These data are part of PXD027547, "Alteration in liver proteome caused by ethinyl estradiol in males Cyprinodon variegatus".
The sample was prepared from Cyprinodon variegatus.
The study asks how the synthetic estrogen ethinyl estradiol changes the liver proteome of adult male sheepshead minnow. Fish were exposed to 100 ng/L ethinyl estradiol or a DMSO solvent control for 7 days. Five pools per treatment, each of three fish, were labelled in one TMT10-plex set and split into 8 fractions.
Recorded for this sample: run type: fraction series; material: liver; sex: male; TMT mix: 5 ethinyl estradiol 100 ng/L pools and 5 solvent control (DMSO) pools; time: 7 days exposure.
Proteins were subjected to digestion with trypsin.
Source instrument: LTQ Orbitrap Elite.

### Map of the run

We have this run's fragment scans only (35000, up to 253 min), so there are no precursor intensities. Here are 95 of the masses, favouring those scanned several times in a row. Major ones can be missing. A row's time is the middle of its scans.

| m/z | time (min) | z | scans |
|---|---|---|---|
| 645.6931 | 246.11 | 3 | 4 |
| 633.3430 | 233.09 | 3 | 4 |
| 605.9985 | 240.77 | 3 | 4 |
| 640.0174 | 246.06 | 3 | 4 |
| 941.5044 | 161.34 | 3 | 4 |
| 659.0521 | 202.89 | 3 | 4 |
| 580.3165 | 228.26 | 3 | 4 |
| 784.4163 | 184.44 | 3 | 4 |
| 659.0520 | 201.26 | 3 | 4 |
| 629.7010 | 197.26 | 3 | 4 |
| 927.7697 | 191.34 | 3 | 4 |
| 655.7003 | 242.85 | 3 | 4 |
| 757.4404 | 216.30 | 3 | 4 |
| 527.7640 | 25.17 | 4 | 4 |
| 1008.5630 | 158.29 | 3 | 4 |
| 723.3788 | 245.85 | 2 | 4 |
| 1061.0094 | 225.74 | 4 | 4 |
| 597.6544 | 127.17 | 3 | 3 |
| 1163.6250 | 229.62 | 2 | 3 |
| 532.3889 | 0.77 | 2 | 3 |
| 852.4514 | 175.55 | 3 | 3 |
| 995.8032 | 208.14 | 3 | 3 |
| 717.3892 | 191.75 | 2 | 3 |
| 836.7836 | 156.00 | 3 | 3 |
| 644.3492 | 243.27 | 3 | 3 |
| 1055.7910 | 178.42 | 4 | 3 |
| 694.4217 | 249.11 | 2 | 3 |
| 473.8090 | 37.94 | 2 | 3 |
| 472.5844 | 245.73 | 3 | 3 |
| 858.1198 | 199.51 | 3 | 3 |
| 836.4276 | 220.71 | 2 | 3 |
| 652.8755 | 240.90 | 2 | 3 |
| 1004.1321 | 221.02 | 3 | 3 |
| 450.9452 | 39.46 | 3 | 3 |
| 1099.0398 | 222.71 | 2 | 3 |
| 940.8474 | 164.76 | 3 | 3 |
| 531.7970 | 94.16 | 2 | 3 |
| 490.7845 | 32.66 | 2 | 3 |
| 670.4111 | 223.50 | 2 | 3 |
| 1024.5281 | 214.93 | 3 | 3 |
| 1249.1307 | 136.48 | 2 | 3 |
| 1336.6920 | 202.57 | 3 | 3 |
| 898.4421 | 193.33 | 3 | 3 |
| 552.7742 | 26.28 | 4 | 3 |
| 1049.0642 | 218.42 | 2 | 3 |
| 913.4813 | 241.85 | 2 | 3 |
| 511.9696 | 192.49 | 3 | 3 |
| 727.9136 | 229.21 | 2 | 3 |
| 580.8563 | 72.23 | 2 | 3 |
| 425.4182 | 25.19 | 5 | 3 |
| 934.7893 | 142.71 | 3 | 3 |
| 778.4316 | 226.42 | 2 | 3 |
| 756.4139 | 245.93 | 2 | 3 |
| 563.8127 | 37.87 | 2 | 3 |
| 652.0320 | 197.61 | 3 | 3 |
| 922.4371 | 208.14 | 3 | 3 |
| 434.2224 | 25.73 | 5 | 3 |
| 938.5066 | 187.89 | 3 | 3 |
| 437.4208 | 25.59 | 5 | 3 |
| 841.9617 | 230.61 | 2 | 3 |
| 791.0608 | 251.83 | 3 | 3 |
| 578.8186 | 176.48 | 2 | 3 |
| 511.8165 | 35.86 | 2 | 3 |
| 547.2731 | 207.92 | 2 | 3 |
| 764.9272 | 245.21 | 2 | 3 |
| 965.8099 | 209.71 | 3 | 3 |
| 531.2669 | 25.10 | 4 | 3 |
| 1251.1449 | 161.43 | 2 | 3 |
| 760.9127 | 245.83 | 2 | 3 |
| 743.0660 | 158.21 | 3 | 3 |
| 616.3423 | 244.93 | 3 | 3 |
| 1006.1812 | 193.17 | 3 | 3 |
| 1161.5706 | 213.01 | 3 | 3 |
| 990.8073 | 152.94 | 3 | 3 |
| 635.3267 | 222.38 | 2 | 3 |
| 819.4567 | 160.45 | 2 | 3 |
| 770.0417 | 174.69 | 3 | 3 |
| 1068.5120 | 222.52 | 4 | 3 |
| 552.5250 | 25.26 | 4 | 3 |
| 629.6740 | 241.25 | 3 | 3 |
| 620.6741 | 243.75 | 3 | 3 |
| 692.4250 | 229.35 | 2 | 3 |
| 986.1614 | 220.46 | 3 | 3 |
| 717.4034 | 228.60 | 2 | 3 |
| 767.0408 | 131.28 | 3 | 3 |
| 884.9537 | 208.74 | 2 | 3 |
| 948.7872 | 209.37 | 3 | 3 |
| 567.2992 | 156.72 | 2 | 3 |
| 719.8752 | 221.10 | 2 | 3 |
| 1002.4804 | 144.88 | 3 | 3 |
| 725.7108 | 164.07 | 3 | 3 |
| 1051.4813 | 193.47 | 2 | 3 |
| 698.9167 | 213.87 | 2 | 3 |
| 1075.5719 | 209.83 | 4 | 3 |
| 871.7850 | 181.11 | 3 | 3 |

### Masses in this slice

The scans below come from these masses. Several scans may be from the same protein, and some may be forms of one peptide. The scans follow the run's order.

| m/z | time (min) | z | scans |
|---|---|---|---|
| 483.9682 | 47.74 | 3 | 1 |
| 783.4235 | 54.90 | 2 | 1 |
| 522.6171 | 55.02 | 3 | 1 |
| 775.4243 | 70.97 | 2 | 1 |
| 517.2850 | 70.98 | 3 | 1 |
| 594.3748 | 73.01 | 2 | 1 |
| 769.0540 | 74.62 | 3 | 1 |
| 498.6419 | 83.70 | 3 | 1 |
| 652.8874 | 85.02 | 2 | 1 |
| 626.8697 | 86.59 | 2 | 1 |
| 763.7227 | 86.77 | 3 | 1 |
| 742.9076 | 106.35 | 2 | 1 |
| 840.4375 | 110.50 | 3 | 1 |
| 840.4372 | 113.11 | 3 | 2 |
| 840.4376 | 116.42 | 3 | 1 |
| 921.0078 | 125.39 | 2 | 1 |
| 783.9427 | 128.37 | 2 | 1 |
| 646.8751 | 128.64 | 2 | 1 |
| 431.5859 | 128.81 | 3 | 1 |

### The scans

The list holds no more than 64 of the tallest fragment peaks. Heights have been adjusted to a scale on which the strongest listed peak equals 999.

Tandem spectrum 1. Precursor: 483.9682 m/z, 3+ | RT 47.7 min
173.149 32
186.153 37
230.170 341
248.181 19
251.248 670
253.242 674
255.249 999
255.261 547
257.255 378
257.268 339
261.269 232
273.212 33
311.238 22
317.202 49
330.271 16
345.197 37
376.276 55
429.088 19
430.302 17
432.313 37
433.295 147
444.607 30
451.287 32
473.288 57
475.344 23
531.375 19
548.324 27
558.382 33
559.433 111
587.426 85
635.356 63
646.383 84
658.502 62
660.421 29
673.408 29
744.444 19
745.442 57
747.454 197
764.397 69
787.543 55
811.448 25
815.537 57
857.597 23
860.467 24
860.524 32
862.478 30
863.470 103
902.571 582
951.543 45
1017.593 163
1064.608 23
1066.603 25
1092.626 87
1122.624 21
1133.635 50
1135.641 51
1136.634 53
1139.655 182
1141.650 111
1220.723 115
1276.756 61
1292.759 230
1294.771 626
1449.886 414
Candidate: [TMT6plex]-K[TMT6plex]VESDGK[TMT6plex]
P(correct): 99%
Alternatives: none close
Ion assignments: tag ion = 230.170; y1 = 376.276; y2 = 433.295; y3 = 548.324; a1 = 559.433; b1 = 587.426; y4 = 635.356; a2 = 658.502; y5 = 764.397; a3 = 787.543; b3 = 815.537; y6 = 863.470; b4 = 902.571; b5 = 1017.593; parent = 1449.886

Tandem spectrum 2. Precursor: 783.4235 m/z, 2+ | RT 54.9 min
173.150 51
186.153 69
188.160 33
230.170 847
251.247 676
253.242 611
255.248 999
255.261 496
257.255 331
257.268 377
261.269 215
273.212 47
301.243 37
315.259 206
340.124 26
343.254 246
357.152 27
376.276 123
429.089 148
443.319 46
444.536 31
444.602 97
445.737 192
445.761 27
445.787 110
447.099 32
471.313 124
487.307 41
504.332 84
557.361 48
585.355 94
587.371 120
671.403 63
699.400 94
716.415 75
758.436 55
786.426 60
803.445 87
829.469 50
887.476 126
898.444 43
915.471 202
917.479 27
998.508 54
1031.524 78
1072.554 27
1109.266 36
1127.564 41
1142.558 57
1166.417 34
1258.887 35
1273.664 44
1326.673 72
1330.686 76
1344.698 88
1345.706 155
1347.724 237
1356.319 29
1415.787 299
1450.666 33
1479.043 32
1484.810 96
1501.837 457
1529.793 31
Candidate: [TMT6plex]-LQNNSEM[Oxidation]QK[TMT6plex]
P(correct): 90%
Alternatives: none close
Ion assignments: tag ion = 230.170; a1 = 315.259; b1 = 343.254; y1 = 376.276; a2 = 443.319; b2 = 471.313; y2-NH3 = 487.307; y2 = 504.332; a3 = 557.361; b3 = 585.355; y3-CH4SO = 587.371; a4 = 671.403; b4 = 699.400; y4-CH4SO = 716.415; a5 = 758.436; b5 = 786.426; y5-CH4SO = 803.445; a6 = 887.476; b6-NH3 = 898.444; b6 = 915.471; b7-CH4SO = 998.508; y7-CH4SO = 1031.524

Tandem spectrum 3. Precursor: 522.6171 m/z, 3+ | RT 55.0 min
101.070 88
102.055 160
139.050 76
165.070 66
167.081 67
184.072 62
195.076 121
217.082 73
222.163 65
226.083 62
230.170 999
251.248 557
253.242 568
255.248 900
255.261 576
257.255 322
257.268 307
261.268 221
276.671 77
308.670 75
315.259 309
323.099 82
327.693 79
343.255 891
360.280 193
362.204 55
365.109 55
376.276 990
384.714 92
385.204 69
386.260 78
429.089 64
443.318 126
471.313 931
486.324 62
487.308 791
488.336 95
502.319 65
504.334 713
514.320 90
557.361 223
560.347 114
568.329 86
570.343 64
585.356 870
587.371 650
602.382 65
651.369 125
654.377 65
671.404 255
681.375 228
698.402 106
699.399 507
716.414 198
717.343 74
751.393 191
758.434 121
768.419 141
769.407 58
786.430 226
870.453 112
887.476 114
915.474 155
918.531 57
Same neutral mass as scan 2, at another charge and at about the same time. Recurring here: that scan's b1, b2, b3, b4, b5, b6, y1 and y2.
Candidate: [TMT6plex]-LQNNSEM[Oxidation]QK[TMT6plex]
P(correct): 99%
Alternatives: none close
Ion assignments: immonium Q = 101.070; immonium E = 102.055; SE internal = 217.082; tag ion = 230.170; a1 = 315.259; b1 = 343.255; y1 = 376.276; a2 = 443.318; b2 = 471.313; y2-H2O = 486.324; y2-NH3 = 487.308; y2 = 504.334; a3 = 557.361; b3-NH3 = 568.329; b3 = 585.356; y3-CH4SO = 587.371; y3 = 651.369; a4 = 671.404; b4 = 699.399; y4-CH4SO = 716.414; a5 = 758.434; b5-H2O = 768.419; b5-NH3 = 769.407; b5 = 786.430; a6 = 887.476; b6 = 915.474

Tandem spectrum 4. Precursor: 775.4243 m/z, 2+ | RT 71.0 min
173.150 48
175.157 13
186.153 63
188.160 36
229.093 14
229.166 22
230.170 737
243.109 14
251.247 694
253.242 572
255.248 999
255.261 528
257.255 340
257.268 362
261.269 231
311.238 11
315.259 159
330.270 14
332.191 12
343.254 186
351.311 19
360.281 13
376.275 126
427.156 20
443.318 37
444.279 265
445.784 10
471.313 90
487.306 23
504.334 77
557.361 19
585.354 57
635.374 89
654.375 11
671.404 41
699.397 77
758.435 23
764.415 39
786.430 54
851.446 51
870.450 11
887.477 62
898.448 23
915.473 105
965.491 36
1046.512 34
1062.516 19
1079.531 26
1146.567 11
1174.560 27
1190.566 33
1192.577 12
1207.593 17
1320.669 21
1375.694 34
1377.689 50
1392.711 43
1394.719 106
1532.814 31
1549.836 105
Compared with scan 3, this peptide measures about 16.00 Da lighter. Shared peaks include that scan's b1, b2, b3, b4, b5, b6, y1 and y2. Moved by the same mass: that scan's y3 to 635.374.
Candidate: [TMT6plex]-LQNNSEMQK[TMT6plex]
P(correct): 99%
Alternatives: none close
Ion assignments: tag ion = 230.170; a1 = 315.259; b1 = 343.254; y1 = 376.275; a2 = 443.318; b2 = 471.313; y2-NH3 = 487.306; y2 = 504.334; a3 = 557.361; b3 = 585.354; y3 = 635.374; a4 = 671.404; b4 = 699.397; a5 = 758.435; y4 = 764.415; b5 = 786.430; y5 = 851.446; a6 = 887.477; b6-NH3 = 898.448; b6 = 915.473; y6 = 965.491; b7 = 1046.512; y7-NH3 = 1062.516; y7 = 1079.531; b8 = 1174.560; y8-NH3 = 1190.566; y8 = 1207.593; parent = 1549.836

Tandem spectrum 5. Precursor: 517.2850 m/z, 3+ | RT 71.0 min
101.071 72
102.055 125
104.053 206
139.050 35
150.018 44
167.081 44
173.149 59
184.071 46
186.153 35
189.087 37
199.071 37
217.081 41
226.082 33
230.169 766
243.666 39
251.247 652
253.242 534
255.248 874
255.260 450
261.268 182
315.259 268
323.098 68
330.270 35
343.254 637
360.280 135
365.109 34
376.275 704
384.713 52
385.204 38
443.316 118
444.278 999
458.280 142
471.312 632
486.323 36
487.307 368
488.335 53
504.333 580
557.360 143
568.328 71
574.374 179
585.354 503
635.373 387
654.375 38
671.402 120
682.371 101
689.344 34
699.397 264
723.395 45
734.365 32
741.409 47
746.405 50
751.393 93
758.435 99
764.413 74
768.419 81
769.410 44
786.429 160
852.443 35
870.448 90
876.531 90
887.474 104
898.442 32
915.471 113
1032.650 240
Same neutral mass as scan 4, at another charge and at about the same time. Shared peaks include scan 4's b3, b4, b5, b6, y1, y2, y3 and y4.
Candidate: [TMT6plex]-LQNNSEMQK[TMT6plex]
P(correct): 99%
Alternatives: none close
Ion assignments: immonium Q = 101.071; immonium E = 102.055; immonium M = 104.053; SE-CO internal = 189.087; SE-H2O internal = 199.071; SE internal = 217.081; tag ion = 230.169; a1 = 315.259; b1 = 343.254; y1 = 376.275; a2 = 443.316; b2 = 471.312; y2-H2O = 486.323; y2-NH3 = 487.307; y2 = 504.333; a3 = 557.360; b3-NH3 = 568.328; b3 = 585.354; y3 = 635.373; a4 = 671.402; b4-NH3 = 682.371; b4 = 699.397; y4-H2O = 746.405; a5 = 758.435; y4 = 764.413; b5-H2O = 768.419; b5 = 786.429; a6 = 887.474; b6-NH3 = 898.442; b6 = 915.471

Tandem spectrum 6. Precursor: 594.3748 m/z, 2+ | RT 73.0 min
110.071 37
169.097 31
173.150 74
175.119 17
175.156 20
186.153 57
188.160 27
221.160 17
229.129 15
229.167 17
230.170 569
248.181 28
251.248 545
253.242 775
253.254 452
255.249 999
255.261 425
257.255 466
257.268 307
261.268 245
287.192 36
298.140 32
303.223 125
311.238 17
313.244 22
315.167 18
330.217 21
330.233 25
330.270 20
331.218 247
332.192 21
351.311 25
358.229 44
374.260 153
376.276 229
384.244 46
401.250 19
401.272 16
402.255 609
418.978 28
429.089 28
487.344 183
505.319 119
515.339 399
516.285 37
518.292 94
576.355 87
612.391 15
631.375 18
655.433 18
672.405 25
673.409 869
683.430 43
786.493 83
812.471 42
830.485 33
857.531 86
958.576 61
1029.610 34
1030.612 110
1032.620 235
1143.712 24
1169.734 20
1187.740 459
Candidate: [TMT6plex]-TALPAEK[TMT6plex]
P(correct): 99%
Alternatives: none close
Ion assignments: tag ion = 230.170; PAE internal = 298.140; a1 = 303.223; b1 = 331.218; a2 = 374.260; y1 = 376.276; b2-H2O = 384.244; b2 = 402.255; a3 = 487.344; y2 = 505.319; b3 = 515.339; y3 = 576.355; b4 = 612.391; a5 = 655.433; y4 = 673.409; b5 = 683.430; y5 = 786.493; b6 = 812.471; y6 = 857.531; parent = 1187.740

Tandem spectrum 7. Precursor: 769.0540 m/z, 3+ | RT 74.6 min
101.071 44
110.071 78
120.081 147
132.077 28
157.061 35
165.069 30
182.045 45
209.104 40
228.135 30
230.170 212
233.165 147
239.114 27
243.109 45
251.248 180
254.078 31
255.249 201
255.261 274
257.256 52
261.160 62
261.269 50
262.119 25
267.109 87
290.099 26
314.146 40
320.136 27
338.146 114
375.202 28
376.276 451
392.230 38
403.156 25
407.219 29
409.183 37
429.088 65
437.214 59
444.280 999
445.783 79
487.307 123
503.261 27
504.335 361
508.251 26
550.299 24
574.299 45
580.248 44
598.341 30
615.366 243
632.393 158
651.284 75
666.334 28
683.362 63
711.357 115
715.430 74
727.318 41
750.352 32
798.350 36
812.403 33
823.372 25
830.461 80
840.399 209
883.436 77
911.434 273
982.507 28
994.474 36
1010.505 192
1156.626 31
Candidate: LFNQAHEAVLNSSDM[Oxidation]QQK[TMT6plex]
P(correct): 99%
Alternatives: none close
Ion assignments: immonium Q = 101.071; immonium H = 110.071; immonium F = 120.081; AH internal = 209.104; LN internal = 228.135; tag ion = 230.170; a2 = 233.165; HE-CO internal = 239.114; NQ internal = 243.109; b2 = 261.160; FN internal = 262.119; HE internal = 267.109; SSD internal = 290.099; NQA internal = 314.146; AHE-H2O internal = 320.136; AHE internal = 338.146; b3 = 375.202; y1 = 376.276; AHEA internal = 409.183; HEAV internal = 437.214; y2-NH3 = 487.307; b4 = 503.261; y2 = 504.335; b5 = 574.299; y3-NH3 = 615.366; y3 = 632.393; a6 = 683.362; b6 = 711.357; y4-CH4SO = 715.430; a7 = 812.403; b7-NH3 = 823.372; y5-CH4SO = 830.461; b7 = 840.399; a8 = 883.436; b8 = 911.434; a9 = 982.507; b9 = 1010.505

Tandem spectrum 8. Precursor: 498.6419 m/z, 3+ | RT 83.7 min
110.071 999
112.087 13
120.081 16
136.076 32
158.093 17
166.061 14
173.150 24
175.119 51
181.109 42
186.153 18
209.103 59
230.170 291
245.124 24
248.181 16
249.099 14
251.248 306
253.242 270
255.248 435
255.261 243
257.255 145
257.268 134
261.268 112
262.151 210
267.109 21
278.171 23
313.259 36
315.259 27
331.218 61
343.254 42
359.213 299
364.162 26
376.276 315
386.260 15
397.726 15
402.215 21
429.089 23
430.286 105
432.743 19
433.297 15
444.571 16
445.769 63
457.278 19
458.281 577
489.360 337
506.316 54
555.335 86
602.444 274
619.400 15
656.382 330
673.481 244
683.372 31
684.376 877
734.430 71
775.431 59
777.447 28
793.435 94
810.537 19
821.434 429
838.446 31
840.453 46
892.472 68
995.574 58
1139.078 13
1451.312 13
Candidate: [TMT6plex]-EVPEHALLK[TMT6plex]
P(correct): 99%
Alternatives: none close
Ion assignments: immonium H = 110.071; HA-CO internal = 181.109; HA internal = 209.103; tag ion = 230.170; EH-H2O internal = 249.099; EH internal = 267.109; a1 = 331.218; b1 = 359.213; PEH internal = 364.162; y1 = 376.276; b5-H2O++ = 402.215; a2 = 430.286; b2 = 458.281; y2 = 489.360; b3 = 555.335; y3 = 602.444; a4 = 656.382; y4 = 673.481; b4 = 684.376; a5 = 793.435; y5 = 810.537; b5 = 821.434; b6 = 892.472

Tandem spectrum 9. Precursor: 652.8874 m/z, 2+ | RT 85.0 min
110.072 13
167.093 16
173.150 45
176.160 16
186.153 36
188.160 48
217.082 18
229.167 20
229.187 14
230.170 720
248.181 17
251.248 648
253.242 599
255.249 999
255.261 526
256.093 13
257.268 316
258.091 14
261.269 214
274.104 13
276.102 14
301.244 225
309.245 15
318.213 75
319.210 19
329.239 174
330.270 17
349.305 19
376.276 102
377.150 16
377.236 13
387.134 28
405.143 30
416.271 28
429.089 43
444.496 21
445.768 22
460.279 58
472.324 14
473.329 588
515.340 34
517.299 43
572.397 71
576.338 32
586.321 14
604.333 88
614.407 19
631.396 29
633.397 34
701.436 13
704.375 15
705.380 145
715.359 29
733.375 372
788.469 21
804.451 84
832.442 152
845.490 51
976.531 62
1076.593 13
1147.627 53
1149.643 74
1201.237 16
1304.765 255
Candidate: [TMT6plex]-VMGSEVPK[TMT6plex]
P(correct): 99%
Alternatives: none close
Ion assignments: tag ion = 230.170; GSE-H2O internal = 256.093; MGS-H2O internal = 258.091; GSE internal = 274.104; MGS internal = 276.102; a1 = 301.244; b1 = 329.239; y1 = 376.276; MGSE internal = 405.143; b2 = 460.279; y2 = 473.329; b3 = 517.299; y3 = 572.397; a4 = 576.338; b4-H2O = 586.321; b4 = 604.333; y4 = 701.436; a5 = 705.380; b5-H2O = 715.359; b5 = 733.375; y5 = 788.469; a6 = 804.451; b6 = 832.442; y6 = 845.490; y7 = 976.531; parent = 1304.765

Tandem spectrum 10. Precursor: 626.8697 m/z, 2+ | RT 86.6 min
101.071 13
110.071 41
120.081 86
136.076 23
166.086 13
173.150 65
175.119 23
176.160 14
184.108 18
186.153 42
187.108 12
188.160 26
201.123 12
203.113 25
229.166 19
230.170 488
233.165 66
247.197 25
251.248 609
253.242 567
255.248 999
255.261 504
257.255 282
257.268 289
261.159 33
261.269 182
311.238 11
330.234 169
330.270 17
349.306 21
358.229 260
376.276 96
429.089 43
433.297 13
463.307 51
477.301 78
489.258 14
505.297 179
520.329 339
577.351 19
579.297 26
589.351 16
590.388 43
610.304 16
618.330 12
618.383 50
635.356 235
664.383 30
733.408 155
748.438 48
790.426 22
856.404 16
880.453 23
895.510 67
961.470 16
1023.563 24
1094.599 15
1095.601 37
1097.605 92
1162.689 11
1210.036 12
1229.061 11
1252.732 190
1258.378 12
Candidate: [TMT6plex]-QFIN[Deamidated]GSK[TMT6plex]
P(correct): 99%
Alternatives: none close
Ion assignments: immonium Q = 101.071; immonium F = 120.081; tag ion = 230.170; a1 = 330.234; b1 = 358.229; y1 = 376.276; y2 = 463.307; a2 = 477.301; b2 = 505.297; y3 = 520.329; a3 = 590.388; y4-NH3 = 618.330; b3 = 618.383; y4 = 635.356; b4 = 733.408; y5 = 748.438; b5 = 790.426; y6 = 895.510; parent = 1252.732

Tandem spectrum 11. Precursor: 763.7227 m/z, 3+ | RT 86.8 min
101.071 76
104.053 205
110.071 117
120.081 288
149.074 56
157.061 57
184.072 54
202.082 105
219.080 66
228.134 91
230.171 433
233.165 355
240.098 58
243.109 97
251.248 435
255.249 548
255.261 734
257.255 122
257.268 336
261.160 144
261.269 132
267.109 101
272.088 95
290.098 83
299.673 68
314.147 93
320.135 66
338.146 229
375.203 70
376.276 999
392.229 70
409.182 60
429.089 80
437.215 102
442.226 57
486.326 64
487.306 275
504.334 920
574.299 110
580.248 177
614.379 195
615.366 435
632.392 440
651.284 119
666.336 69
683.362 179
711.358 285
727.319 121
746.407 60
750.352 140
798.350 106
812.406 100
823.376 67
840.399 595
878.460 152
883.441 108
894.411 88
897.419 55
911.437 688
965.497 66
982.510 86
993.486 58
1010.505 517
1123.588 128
Relative to scan 7, this peptide measures about 15.99 Da lighter. Shared peaks include scan 7's b5, b6, b7, b8, b9, y1, y2 and y3.
Candidate: LFNQAHEAVLNSSDMQQK[TMT6plex]
P(correct): 99%
Alternatives: none close
Ion assignments: immonium Q = 101.071; immonium M = 104.053; immonium H = 110.071; immonium F = 120.081; NS-H2O internal = 184.072; NS internal = 202.082; LN internal = 228.134; tag ion = 230.171; a2 = 233.165; NQ internal = 243.109; b2 = 261.160; HE internal = 267.109; SSD-H2O internal = 272.088; SSD internal = 290.098; NQA internal = 314.147; AHE-H2O internal = 320.135; AHE internal = 338.146; b3 = 375.203; y1 = 376.276; AHEA internal = 409.182; HEAV internal = 437.215; y2-H2O = 486.326; y2-NH3 = 487.306; y2 = 504.334; b5 = 574.299; y3-H2O = 614.379; y3-NH3 = 615.366; y3 = 632.392; a6 = 683.362; b6 = 711.358; y4-NH3 = 746.407; a7 = 812.406; b7-NH3 = 823.376; b7 = 840.399; y5 = 878.460; a8 = 883.441; b8-NH3 = 894.411; b8 = 911.437; y6 = 965.497; a9 = 982.510; b9-NH3 = 993.486; b9 = 1010.505; b10 = 1123.588

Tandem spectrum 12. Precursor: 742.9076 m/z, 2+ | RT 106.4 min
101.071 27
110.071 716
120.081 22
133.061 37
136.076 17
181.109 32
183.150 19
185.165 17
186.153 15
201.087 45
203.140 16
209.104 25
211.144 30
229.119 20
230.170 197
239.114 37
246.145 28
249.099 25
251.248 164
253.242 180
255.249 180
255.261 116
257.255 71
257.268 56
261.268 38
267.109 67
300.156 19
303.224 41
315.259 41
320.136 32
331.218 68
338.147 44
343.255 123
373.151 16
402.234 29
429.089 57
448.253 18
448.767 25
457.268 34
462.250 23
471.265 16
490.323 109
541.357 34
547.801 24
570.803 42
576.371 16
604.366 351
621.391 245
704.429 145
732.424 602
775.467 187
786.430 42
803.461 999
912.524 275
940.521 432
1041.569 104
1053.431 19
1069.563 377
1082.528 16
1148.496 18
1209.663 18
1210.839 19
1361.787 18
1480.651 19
Candidate: [TMT6plex]-LFNQAHEAVLN
P(correct): 99%
Alternatives: none close
Ion assignments: immonium Q = 101.071; immonium H = 110.071; immonium F = 120.081; y1 = 133.061; AH-CO internal = 181.109; EA internal = 201.087; AH internal = 209.104; y2-NH3 = 229.119; tag ion = 230.170; HE-CO internal = 239.114; y2 = 246.145; HE-H2O internal = 249.099; HE internal = 267.109; EAV internal = 300.156; a1 = 315.259; AHE-H2O internal = 320.136; AHE internal = 338.147; b1 = 343.255; b6-NH3++ = 462.250; b2 = 490.323; b8++ = 570.803; a3 = 576.371; b3 = 604.366; a4 = 704.429; b4 = 732.424; a5 = 775.467; b5-NH3 = 786.430; b5 = 803.461; a6 = 912.524; b6 = 940.521; a7 = 1041.569; b7 = 1069.563

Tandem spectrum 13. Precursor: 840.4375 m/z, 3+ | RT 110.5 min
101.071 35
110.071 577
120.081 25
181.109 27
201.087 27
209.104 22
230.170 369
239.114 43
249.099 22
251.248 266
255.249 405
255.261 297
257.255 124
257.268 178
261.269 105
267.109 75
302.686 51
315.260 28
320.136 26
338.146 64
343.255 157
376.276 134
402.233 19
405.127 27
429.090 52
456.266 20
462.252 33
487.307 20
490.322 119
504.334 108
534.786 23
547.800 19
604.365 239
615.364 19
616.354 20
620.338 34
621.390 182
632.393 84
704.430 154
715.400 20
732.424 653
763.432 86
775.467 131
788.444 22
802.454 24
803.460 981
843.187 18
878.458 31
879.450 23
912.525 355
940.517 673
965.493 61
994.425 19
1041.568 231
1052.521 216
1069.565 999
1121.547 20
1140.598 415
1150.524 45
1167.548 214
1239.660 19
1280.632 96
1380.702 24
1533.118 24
Relative to scan 11, the neutral mass is about 230.14 Da heavier. The peaks in common include scan 11's y1, y2, y3, y5 and y6.
Candidate: [TMT6plex]-LFNQAHEAVLN[Deamidated]SSDMQQK[TMT6plex]
P(correct): 99%
Alternatives: none close
Ion assignments: immonium Q = 101.071; immonium H = 110.071; immonium F = 120.081; AH-CO internal = 181.109; EA internal = 201.087; AH internal = 209.104; tag ion = 230.170; HE-CO internal = 239.114; HE-H2O internal = 249.099; HE internal = 267.109; a1 = 315.260; AHE-H2O internal = 320.136; AHE internal = 338.146; b1 = 343.255; y1 = 376.276; N[Deamidated]SSD internal = 405.127; b6-NH3++ = 462.252; y2-NH3 = 487.307; b2 = 490.322; y2 = 504.334; b3 = 604.365; y3-NH3 = 615.364; b9++ = 620.338; y3 = 632.393; a4 = 704.430; b4-NH3 = 715.400; b4 = 732.424; y4 = 763.432; a5 = 775.467; b5 = 803.460; y5 = 878.458; a6 = 912.525; b6 = 940.517; y6 = 965.493; a7 = 1041.568; y7 = 1052.521; b7 = 1069.565; b8 = 1140.598; y8-NH3 = 1150.524; y8 = 1167.548; b9 = 1239.660; y9 = 1280.632

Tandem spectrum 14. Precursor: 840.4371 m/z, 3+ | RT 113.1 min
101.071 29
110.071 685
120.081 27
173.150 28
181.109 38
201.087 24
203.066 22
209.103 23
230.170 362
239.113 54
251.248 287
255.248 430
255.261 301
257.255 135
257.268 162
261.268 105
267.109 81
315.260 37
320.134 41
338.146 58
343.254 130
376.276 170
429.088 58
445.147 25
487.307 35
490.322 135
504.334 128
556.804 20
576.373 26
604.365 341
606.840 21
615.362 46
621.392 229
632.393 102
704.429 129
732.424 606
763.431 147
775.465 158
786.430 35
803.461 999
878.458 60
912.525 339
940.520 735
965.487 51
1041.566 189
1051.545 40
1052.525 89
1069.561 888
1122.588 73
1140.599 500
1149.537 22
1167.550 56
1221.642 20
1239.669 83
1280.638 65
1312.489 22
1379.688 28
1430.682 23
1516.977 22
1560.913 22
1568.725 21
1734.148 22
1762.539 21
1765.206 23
Same precursor as scan 13, but 3 min later. Shared peaks include scan 13's y2, y3, y4, y5, y6, y7, y8 and y9.
Candidate: [TMT6plex]-LFNQAHEAVLN[Deamidated]SSDMQQK[TMT6plex]
P(correct): 99%
Alternatives: none close
Ion assignments: immonium Q = 101.071; immonium H = 110.071; immonium F = 120.081; AH-CO internal = 181.109; EA internal = 201.087; N[Deamidated]S internal = 203.066; AH internal = 209.103; tag ion = 230.170; HE-CO internal = 239.113; HE internal = 267.109; a1 = 315.260; AHE-H2O internal = 320.134; AHE internal = 338.146; b1 = 343.254; y1 = 376.276; y2-NH3 = 487.307; b2 = 490.322; y2 = 504.334; a3 = 576.373; b3 = 604.365; y3-NH3 = 615.362; y3 = 632.393; a4 = 704.429; b4 = 732.424; y4 = 763.431; a5 = 775.465; b5-NH3 = 786.430; b5 = 803.461; y5 = 878.458; a6 = 912.525; b6 = 940.520; y6 = 965.487; a7 = 1041.566; b7-H2O = 1051.545; y7 = 1052.525; b7 = 1069.561; b8-H2O = 1122.588; b8 = 1140.599; y8-H2O = 1149.537; y8 = 1167.550; b9 = 1239.669; y9 = 1280.638

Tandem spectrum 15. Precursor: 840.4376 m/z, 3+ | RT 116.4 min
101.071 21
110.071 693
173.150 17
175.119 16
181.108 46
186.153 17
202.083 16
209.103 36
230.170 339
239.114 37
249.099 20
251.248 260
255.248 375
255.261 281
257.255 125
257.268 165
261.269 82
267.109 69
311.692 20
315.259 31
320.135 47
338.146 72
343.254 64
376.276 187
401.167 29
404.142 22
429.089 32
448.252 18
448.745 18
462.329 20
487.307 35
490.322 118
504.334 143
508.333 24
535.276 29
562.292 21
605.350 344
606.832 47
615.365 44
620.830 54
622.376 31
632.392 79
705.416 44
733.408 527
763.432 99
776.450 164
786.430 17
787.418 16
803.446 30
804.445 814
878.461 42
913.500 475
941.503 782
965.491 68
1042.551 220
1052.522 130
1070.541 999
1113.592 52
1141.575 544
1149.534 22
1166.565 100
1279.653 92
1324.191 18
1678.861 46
The same precursor as scan 13, but 6 min later. A modification may sit on another residue here, which would move the fragments between the two sites. The peaks in common include scan 13's b2, y1, y2, y3, y4, y5, y6 and y7.
Candidate: [TMT6plex]-LFN[Deamidated]QAHEAVLNSSDMQQK[TMT6plex]
P(correct): 99%
Alternatives: none close
Ion assignments: immonium Q = 101.071; immonium H = 110.071; AH-CO internal = 181.108; NS internal = 202.083; AH internal = 209.103; tag ion = 230.170; HE-CO internal = 239.114; HE-H2O internal = 249.099; HE internal = 267.109; a1 = 315.259; AHE-H2O internal = 320.135; AHE internal = 338.146; b1 = 343.254; y1 = 376.276; NSSD internal = 404.142; a2 = 462.329; y2-NH3 = 487.307; b2 = 490.322; y2 = 504.334; b8-H2O++ = 562.292; b3 = 605.350; y3-NH3 = 615.365; b9++ = 620.830; y3 = 632.392; a4 = 705.416; b4 = 733.408; y4 = 763.432; a5 = 776.450; b5-H2O = 786.430; b5-NH3 = 787.418; b5 = 804.445; y5 = 878.461; b6 = 941.503; y6 = 965.491; a7 = 1042.551; y7 = 1052.522; b7 = 1070.541; a8 = 1113.592; b8 = 1141.575; y8-NH3 = 1149.534; y8 = 1166.565; y9 = 1279.653

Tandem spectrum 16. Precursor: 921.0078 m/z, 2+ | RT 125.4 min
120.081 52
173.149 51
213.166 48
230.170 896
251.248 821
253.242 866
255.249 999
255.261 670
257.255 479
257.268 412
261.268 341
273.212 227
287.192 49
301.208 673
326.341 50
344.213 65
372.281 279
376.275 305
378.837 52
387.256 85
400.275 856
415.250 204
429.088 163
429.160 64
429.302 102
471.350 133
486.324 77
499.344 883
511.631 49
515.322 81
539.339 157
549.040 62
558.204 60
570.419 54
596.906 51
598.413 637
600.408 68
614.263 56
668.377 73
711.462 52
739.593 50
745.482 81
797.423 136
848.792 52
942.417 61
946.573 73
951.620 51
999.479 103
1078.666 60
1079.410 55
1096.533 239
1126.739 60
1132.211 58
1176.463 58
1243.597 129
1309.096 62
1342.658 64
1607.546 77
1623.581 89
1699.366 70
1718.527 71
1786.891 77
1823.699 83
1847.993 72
Candidate: [TMT6plex]-AVVVFPSDEEYK[TMT6plex]
P(correct): 99%
Alternatives: none close
Ion assignments: immonium F = 120.081; tag ion = 230.170; a1 = 273.212; b1 = 301.208; a2 = 372.281; y1 = 376.275; b2 = 400.275; PSDE internal = 429.160; a3 = 471.350; b3 = 499.344; y2 = 539.339; PSDEE internal = 558.204; a4 = 570.419; b4 = 598.413; y3 = 668.377; b5 = 745.482; y4 = 797.423; y6 = 999.479; y7 = 1096.533; y8 = 1243.597; y9 = 1342.658

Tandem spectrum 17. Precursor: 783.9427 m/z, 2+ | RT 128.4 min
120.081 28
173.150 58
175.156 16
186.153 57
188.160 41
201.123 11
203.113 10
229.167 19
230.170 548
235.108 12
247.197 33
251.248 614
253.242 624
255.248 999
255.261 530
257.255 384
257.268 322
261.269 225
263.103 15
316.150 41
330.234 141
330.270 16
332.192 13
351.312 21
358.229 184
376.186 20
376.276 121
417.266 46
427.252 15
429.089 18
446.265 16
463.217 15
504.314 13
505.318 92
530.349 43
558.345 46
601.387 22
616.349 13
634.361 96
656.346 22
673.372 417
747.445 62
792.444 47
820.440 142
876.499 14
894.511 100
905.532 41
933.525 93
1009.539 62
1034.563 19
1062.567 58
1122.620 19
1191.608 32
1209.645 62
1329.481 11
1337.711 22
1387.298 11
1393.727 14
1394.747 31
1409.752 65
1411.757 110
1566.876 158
Candidate: [TMT6plex]-QSLDFLEEK[TMT6plex]
P(correct): 99%
Alternatives: none close
Ion assignments: immonium F = 120.081; tag ion = 230.170; SLD internal = 316.150; a1 = 330.234; b1 = 358.229; LDF internal = 376.186; y1 = 376.276; a2 = 417.266; b2-H2O = 427.252; SLDF internal = 463.217; y2 = 505.318; a3 = 530.349; b3 = 558.345; y3-H2O = 616.349; y3 = 634.361; b4-NH3 = 656.346; b4 = 673.372; y4 = 747.445; a5 = 792.444; b5 = 820.440; y5-H2O = 876.499; y5 = 894.511; a6 = 905.532; b6 = 933.525; y6 = 1009.539; b7 = 1062.567; y7 = 1122.620; b8 = 1191.608; parent = 1566.876

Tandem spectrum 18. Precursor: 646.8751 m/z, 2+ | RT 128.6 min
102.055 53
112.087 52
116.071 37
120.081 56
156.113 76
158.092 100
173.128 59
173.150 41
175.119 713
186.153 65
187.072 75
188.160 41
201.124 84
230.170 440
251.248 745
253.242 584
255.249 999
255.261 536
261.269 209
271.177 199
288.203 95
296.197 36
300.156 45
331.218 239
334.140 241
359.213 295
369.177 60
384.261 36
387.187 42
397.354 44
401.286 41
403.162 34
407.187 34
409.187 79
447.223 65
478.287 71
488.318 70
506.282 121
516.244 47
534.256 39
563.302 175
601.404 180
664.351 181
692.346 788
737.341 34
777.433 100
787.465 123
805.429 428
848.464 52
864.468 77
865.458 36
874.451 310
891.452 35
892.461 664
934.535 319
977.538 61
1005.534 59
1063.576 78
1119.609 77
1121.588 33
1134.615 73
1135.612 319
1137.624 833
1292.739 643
Candidate: [TMT6plex]-EFGELSIIR
P(correct): 99%
Alternatives: none close
Ion assignments: immonium E = 102.055; immonium R-NH3 = 112.087; immonium F = 120.081; y1-NH3 = 158.092; LS-CO internal = 173.128; y1 = 175.119; GE internal = 187.072; LS internal = 201.124; tag ion = 230.170; y2-NH3 = 271.177; y2 = 288.203; GEL internal = 300.156; a1 = 331.218; FGE internal = 334.140; b1 = 359.213; y3-NH3 = 384.261; GELS internal = 387.187; y3 = 401.286; FGEL internal = 447.223; a2 = 478.287; y4 = 488.318; b2 = 506.282; b3 = 563.302; y5 = 601.404; a4 = 664.351; b4 = 692.346; a5 = 777.433; y7 = 787.465; b5 = 805.429; a6 = 864.468; b6-H2O = 874.451; b6 = 892.461; y8 = 934.535; parent = 1292.739

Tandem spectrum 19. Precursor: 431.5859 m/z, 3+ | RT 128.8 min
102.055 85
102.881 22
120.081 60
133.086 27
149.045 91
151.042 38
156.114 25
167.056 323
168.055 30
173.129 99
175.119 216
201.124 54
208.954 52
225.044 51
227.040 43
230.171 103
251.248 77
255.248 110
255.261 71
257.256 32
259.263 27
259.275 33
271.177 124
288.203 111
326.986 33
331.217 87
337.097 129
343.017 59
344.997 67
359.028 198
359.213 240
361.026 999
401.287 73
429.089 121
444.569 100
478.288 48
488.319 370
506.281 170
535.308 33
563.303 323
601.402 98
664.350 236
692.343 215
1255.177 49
The same neutral mass as scan 18, in a different charge state and at about the same time. Shared peaks include scan 18's b2, b3, b4, y1, y2, y3, y4 and y5.
Candidate: [TMT6plex]-EFGELSIIR
P(correct): 99%
Alternatives: none close
Ion assignments: immonium E = 102.055; immonium F = 120.081; y1 = 175.119; tag ion = 230.171; y2-NH3 = 271.177; y2 = 288.203; a1 = 331.217; b1 = 359.213; y3 = 401.287; a2 = 478.288; y4 = 488.319; b2 = 506.281; a3 = 535.308; b3 = 563.303; y5 = 601.402; a4 = 664.350; b4 = 692.343

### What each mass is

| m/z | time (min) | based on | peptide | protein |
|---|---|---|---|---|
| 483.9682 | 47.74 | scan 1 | [TMT6plex]-K[TMT6plex]VESDGK[TMT6plex] | Heterogeneous nuclear ribonucleoprotein Ub (A0A3Q2CDJ7) |
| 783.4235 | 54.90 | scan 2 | [TMT6plex]-LQNNSEM[Oxidation]QK[TMT6plex] | glutathione transferase (A0A3Q2FE54) |
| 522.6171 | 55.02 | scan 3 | [TMT6plex]-LQNNSEM[Oxidation]QK[TMT6plex] | glutathione transferase (A0A3Q2FE54) |
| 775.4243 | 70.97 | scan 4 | [TMT6plex]-LQNNSEMQK[TMT6plex] | glutathione transferase (A0A3Q2FE54) |
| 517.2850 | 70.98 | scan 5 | [TMT6plex]-LQNNSEMQK[TMT6plex] | glutathione transferase (A0A3Q2FE54) |
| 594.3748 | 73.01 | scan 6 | [TMT6plex]-TALPAEK[TMT6plex] | Heterogeneous nuclear ribonucleoprotein Ub (A0A3Q2CDJ7) |
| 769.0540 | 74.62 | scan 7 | LFNQAHEAVLNSSDM[Oxidation]QQK[TMT6plex] | glutathione transferase (A0A3Q2FE54) |
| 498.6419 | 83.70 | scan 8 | [TMT6plex]-EVPEHALLK[TMT6plex] | Heterogeneous nuclear ribonucleoprotein Ub (A0A3Q2CDJ7) |
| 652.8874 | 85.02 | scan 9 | [TMT6plex]-VMGSEVPK[TMT6plex] | glutathione transferase (A0A3Q2FE54) |
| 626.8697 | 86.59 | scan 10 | [TMT6plex]-QFIN[Deamidated]GSK[TMT6plex] | glutathione transferase (A0A3Q2FE54) |
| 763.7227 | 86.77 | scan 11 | LFNQAHEAVLNSSDMQQK[TMT6plex] | glutathione transferase (A0A3Q2FE54) |
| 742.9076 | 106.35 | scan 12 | [TMT6plex]-LFNQAHEAVLN | glutathione transferase (A0A3Q2FE54) |
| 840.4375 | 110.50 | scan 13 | [TMT6plex]-LFNQAHEAVLN[Deamidated]SSDMQQK[TMT6plex] | glutathione transferase (A0A3Q2FE54) |
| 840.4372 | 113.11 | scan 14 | [TMT6plex]-LFNQAHEAVLN[Deamidated]SSDMQQK[TMT6plex] | glutathione transferase (A0A3Q2FE54) |
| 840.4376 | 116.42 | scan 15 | [TMT6plex]-LFN[Deamidated]QAHEAVLNSSDMQQK[TMT6plex] | glutathione transferase (A0A3Q2FE54) |
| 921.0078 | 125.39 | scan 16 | [TMT6plex]-AVVVFPSDEEYK[TMT6plex] | Heterogeneous nuclear ribonucleoprotein Ub (A0A3Q2CDJ7) |
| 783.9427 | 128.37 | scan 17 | [TMT6plex]-QSLDFLEEK[TMT6plex] | glutathione transferase (A0A3Q2FE54) |
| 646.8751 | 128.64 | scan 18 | [TMT6plex]-EFGELSIIR | glutathione transferase (A0A3Q2FE54) |
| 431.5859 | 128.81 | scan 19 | [TMT6plex]-EFGELSIIR | glutathione transferase (A0A3Q2FE54) |

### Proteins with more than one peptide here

- Scans 1, 6, 8 and 16: 4 peptides of Heterogeneous nuclear ribonucleoprotein Ub (A0A3Q2CDJ7). These scans cover residues 500-511, 517-532 and 572-578 of its 747 residues.
- Scans 2, 3, 4, 5, 7, 9, 10, 11, 12, 13, 14, 15, 17, 18 and 19: 7 peptides of glutathione transferase (A0A3Q2FE54). These scans cover residues 43-51, 122-129, 141-149, 155-161 and 205-231 of its 241 residues.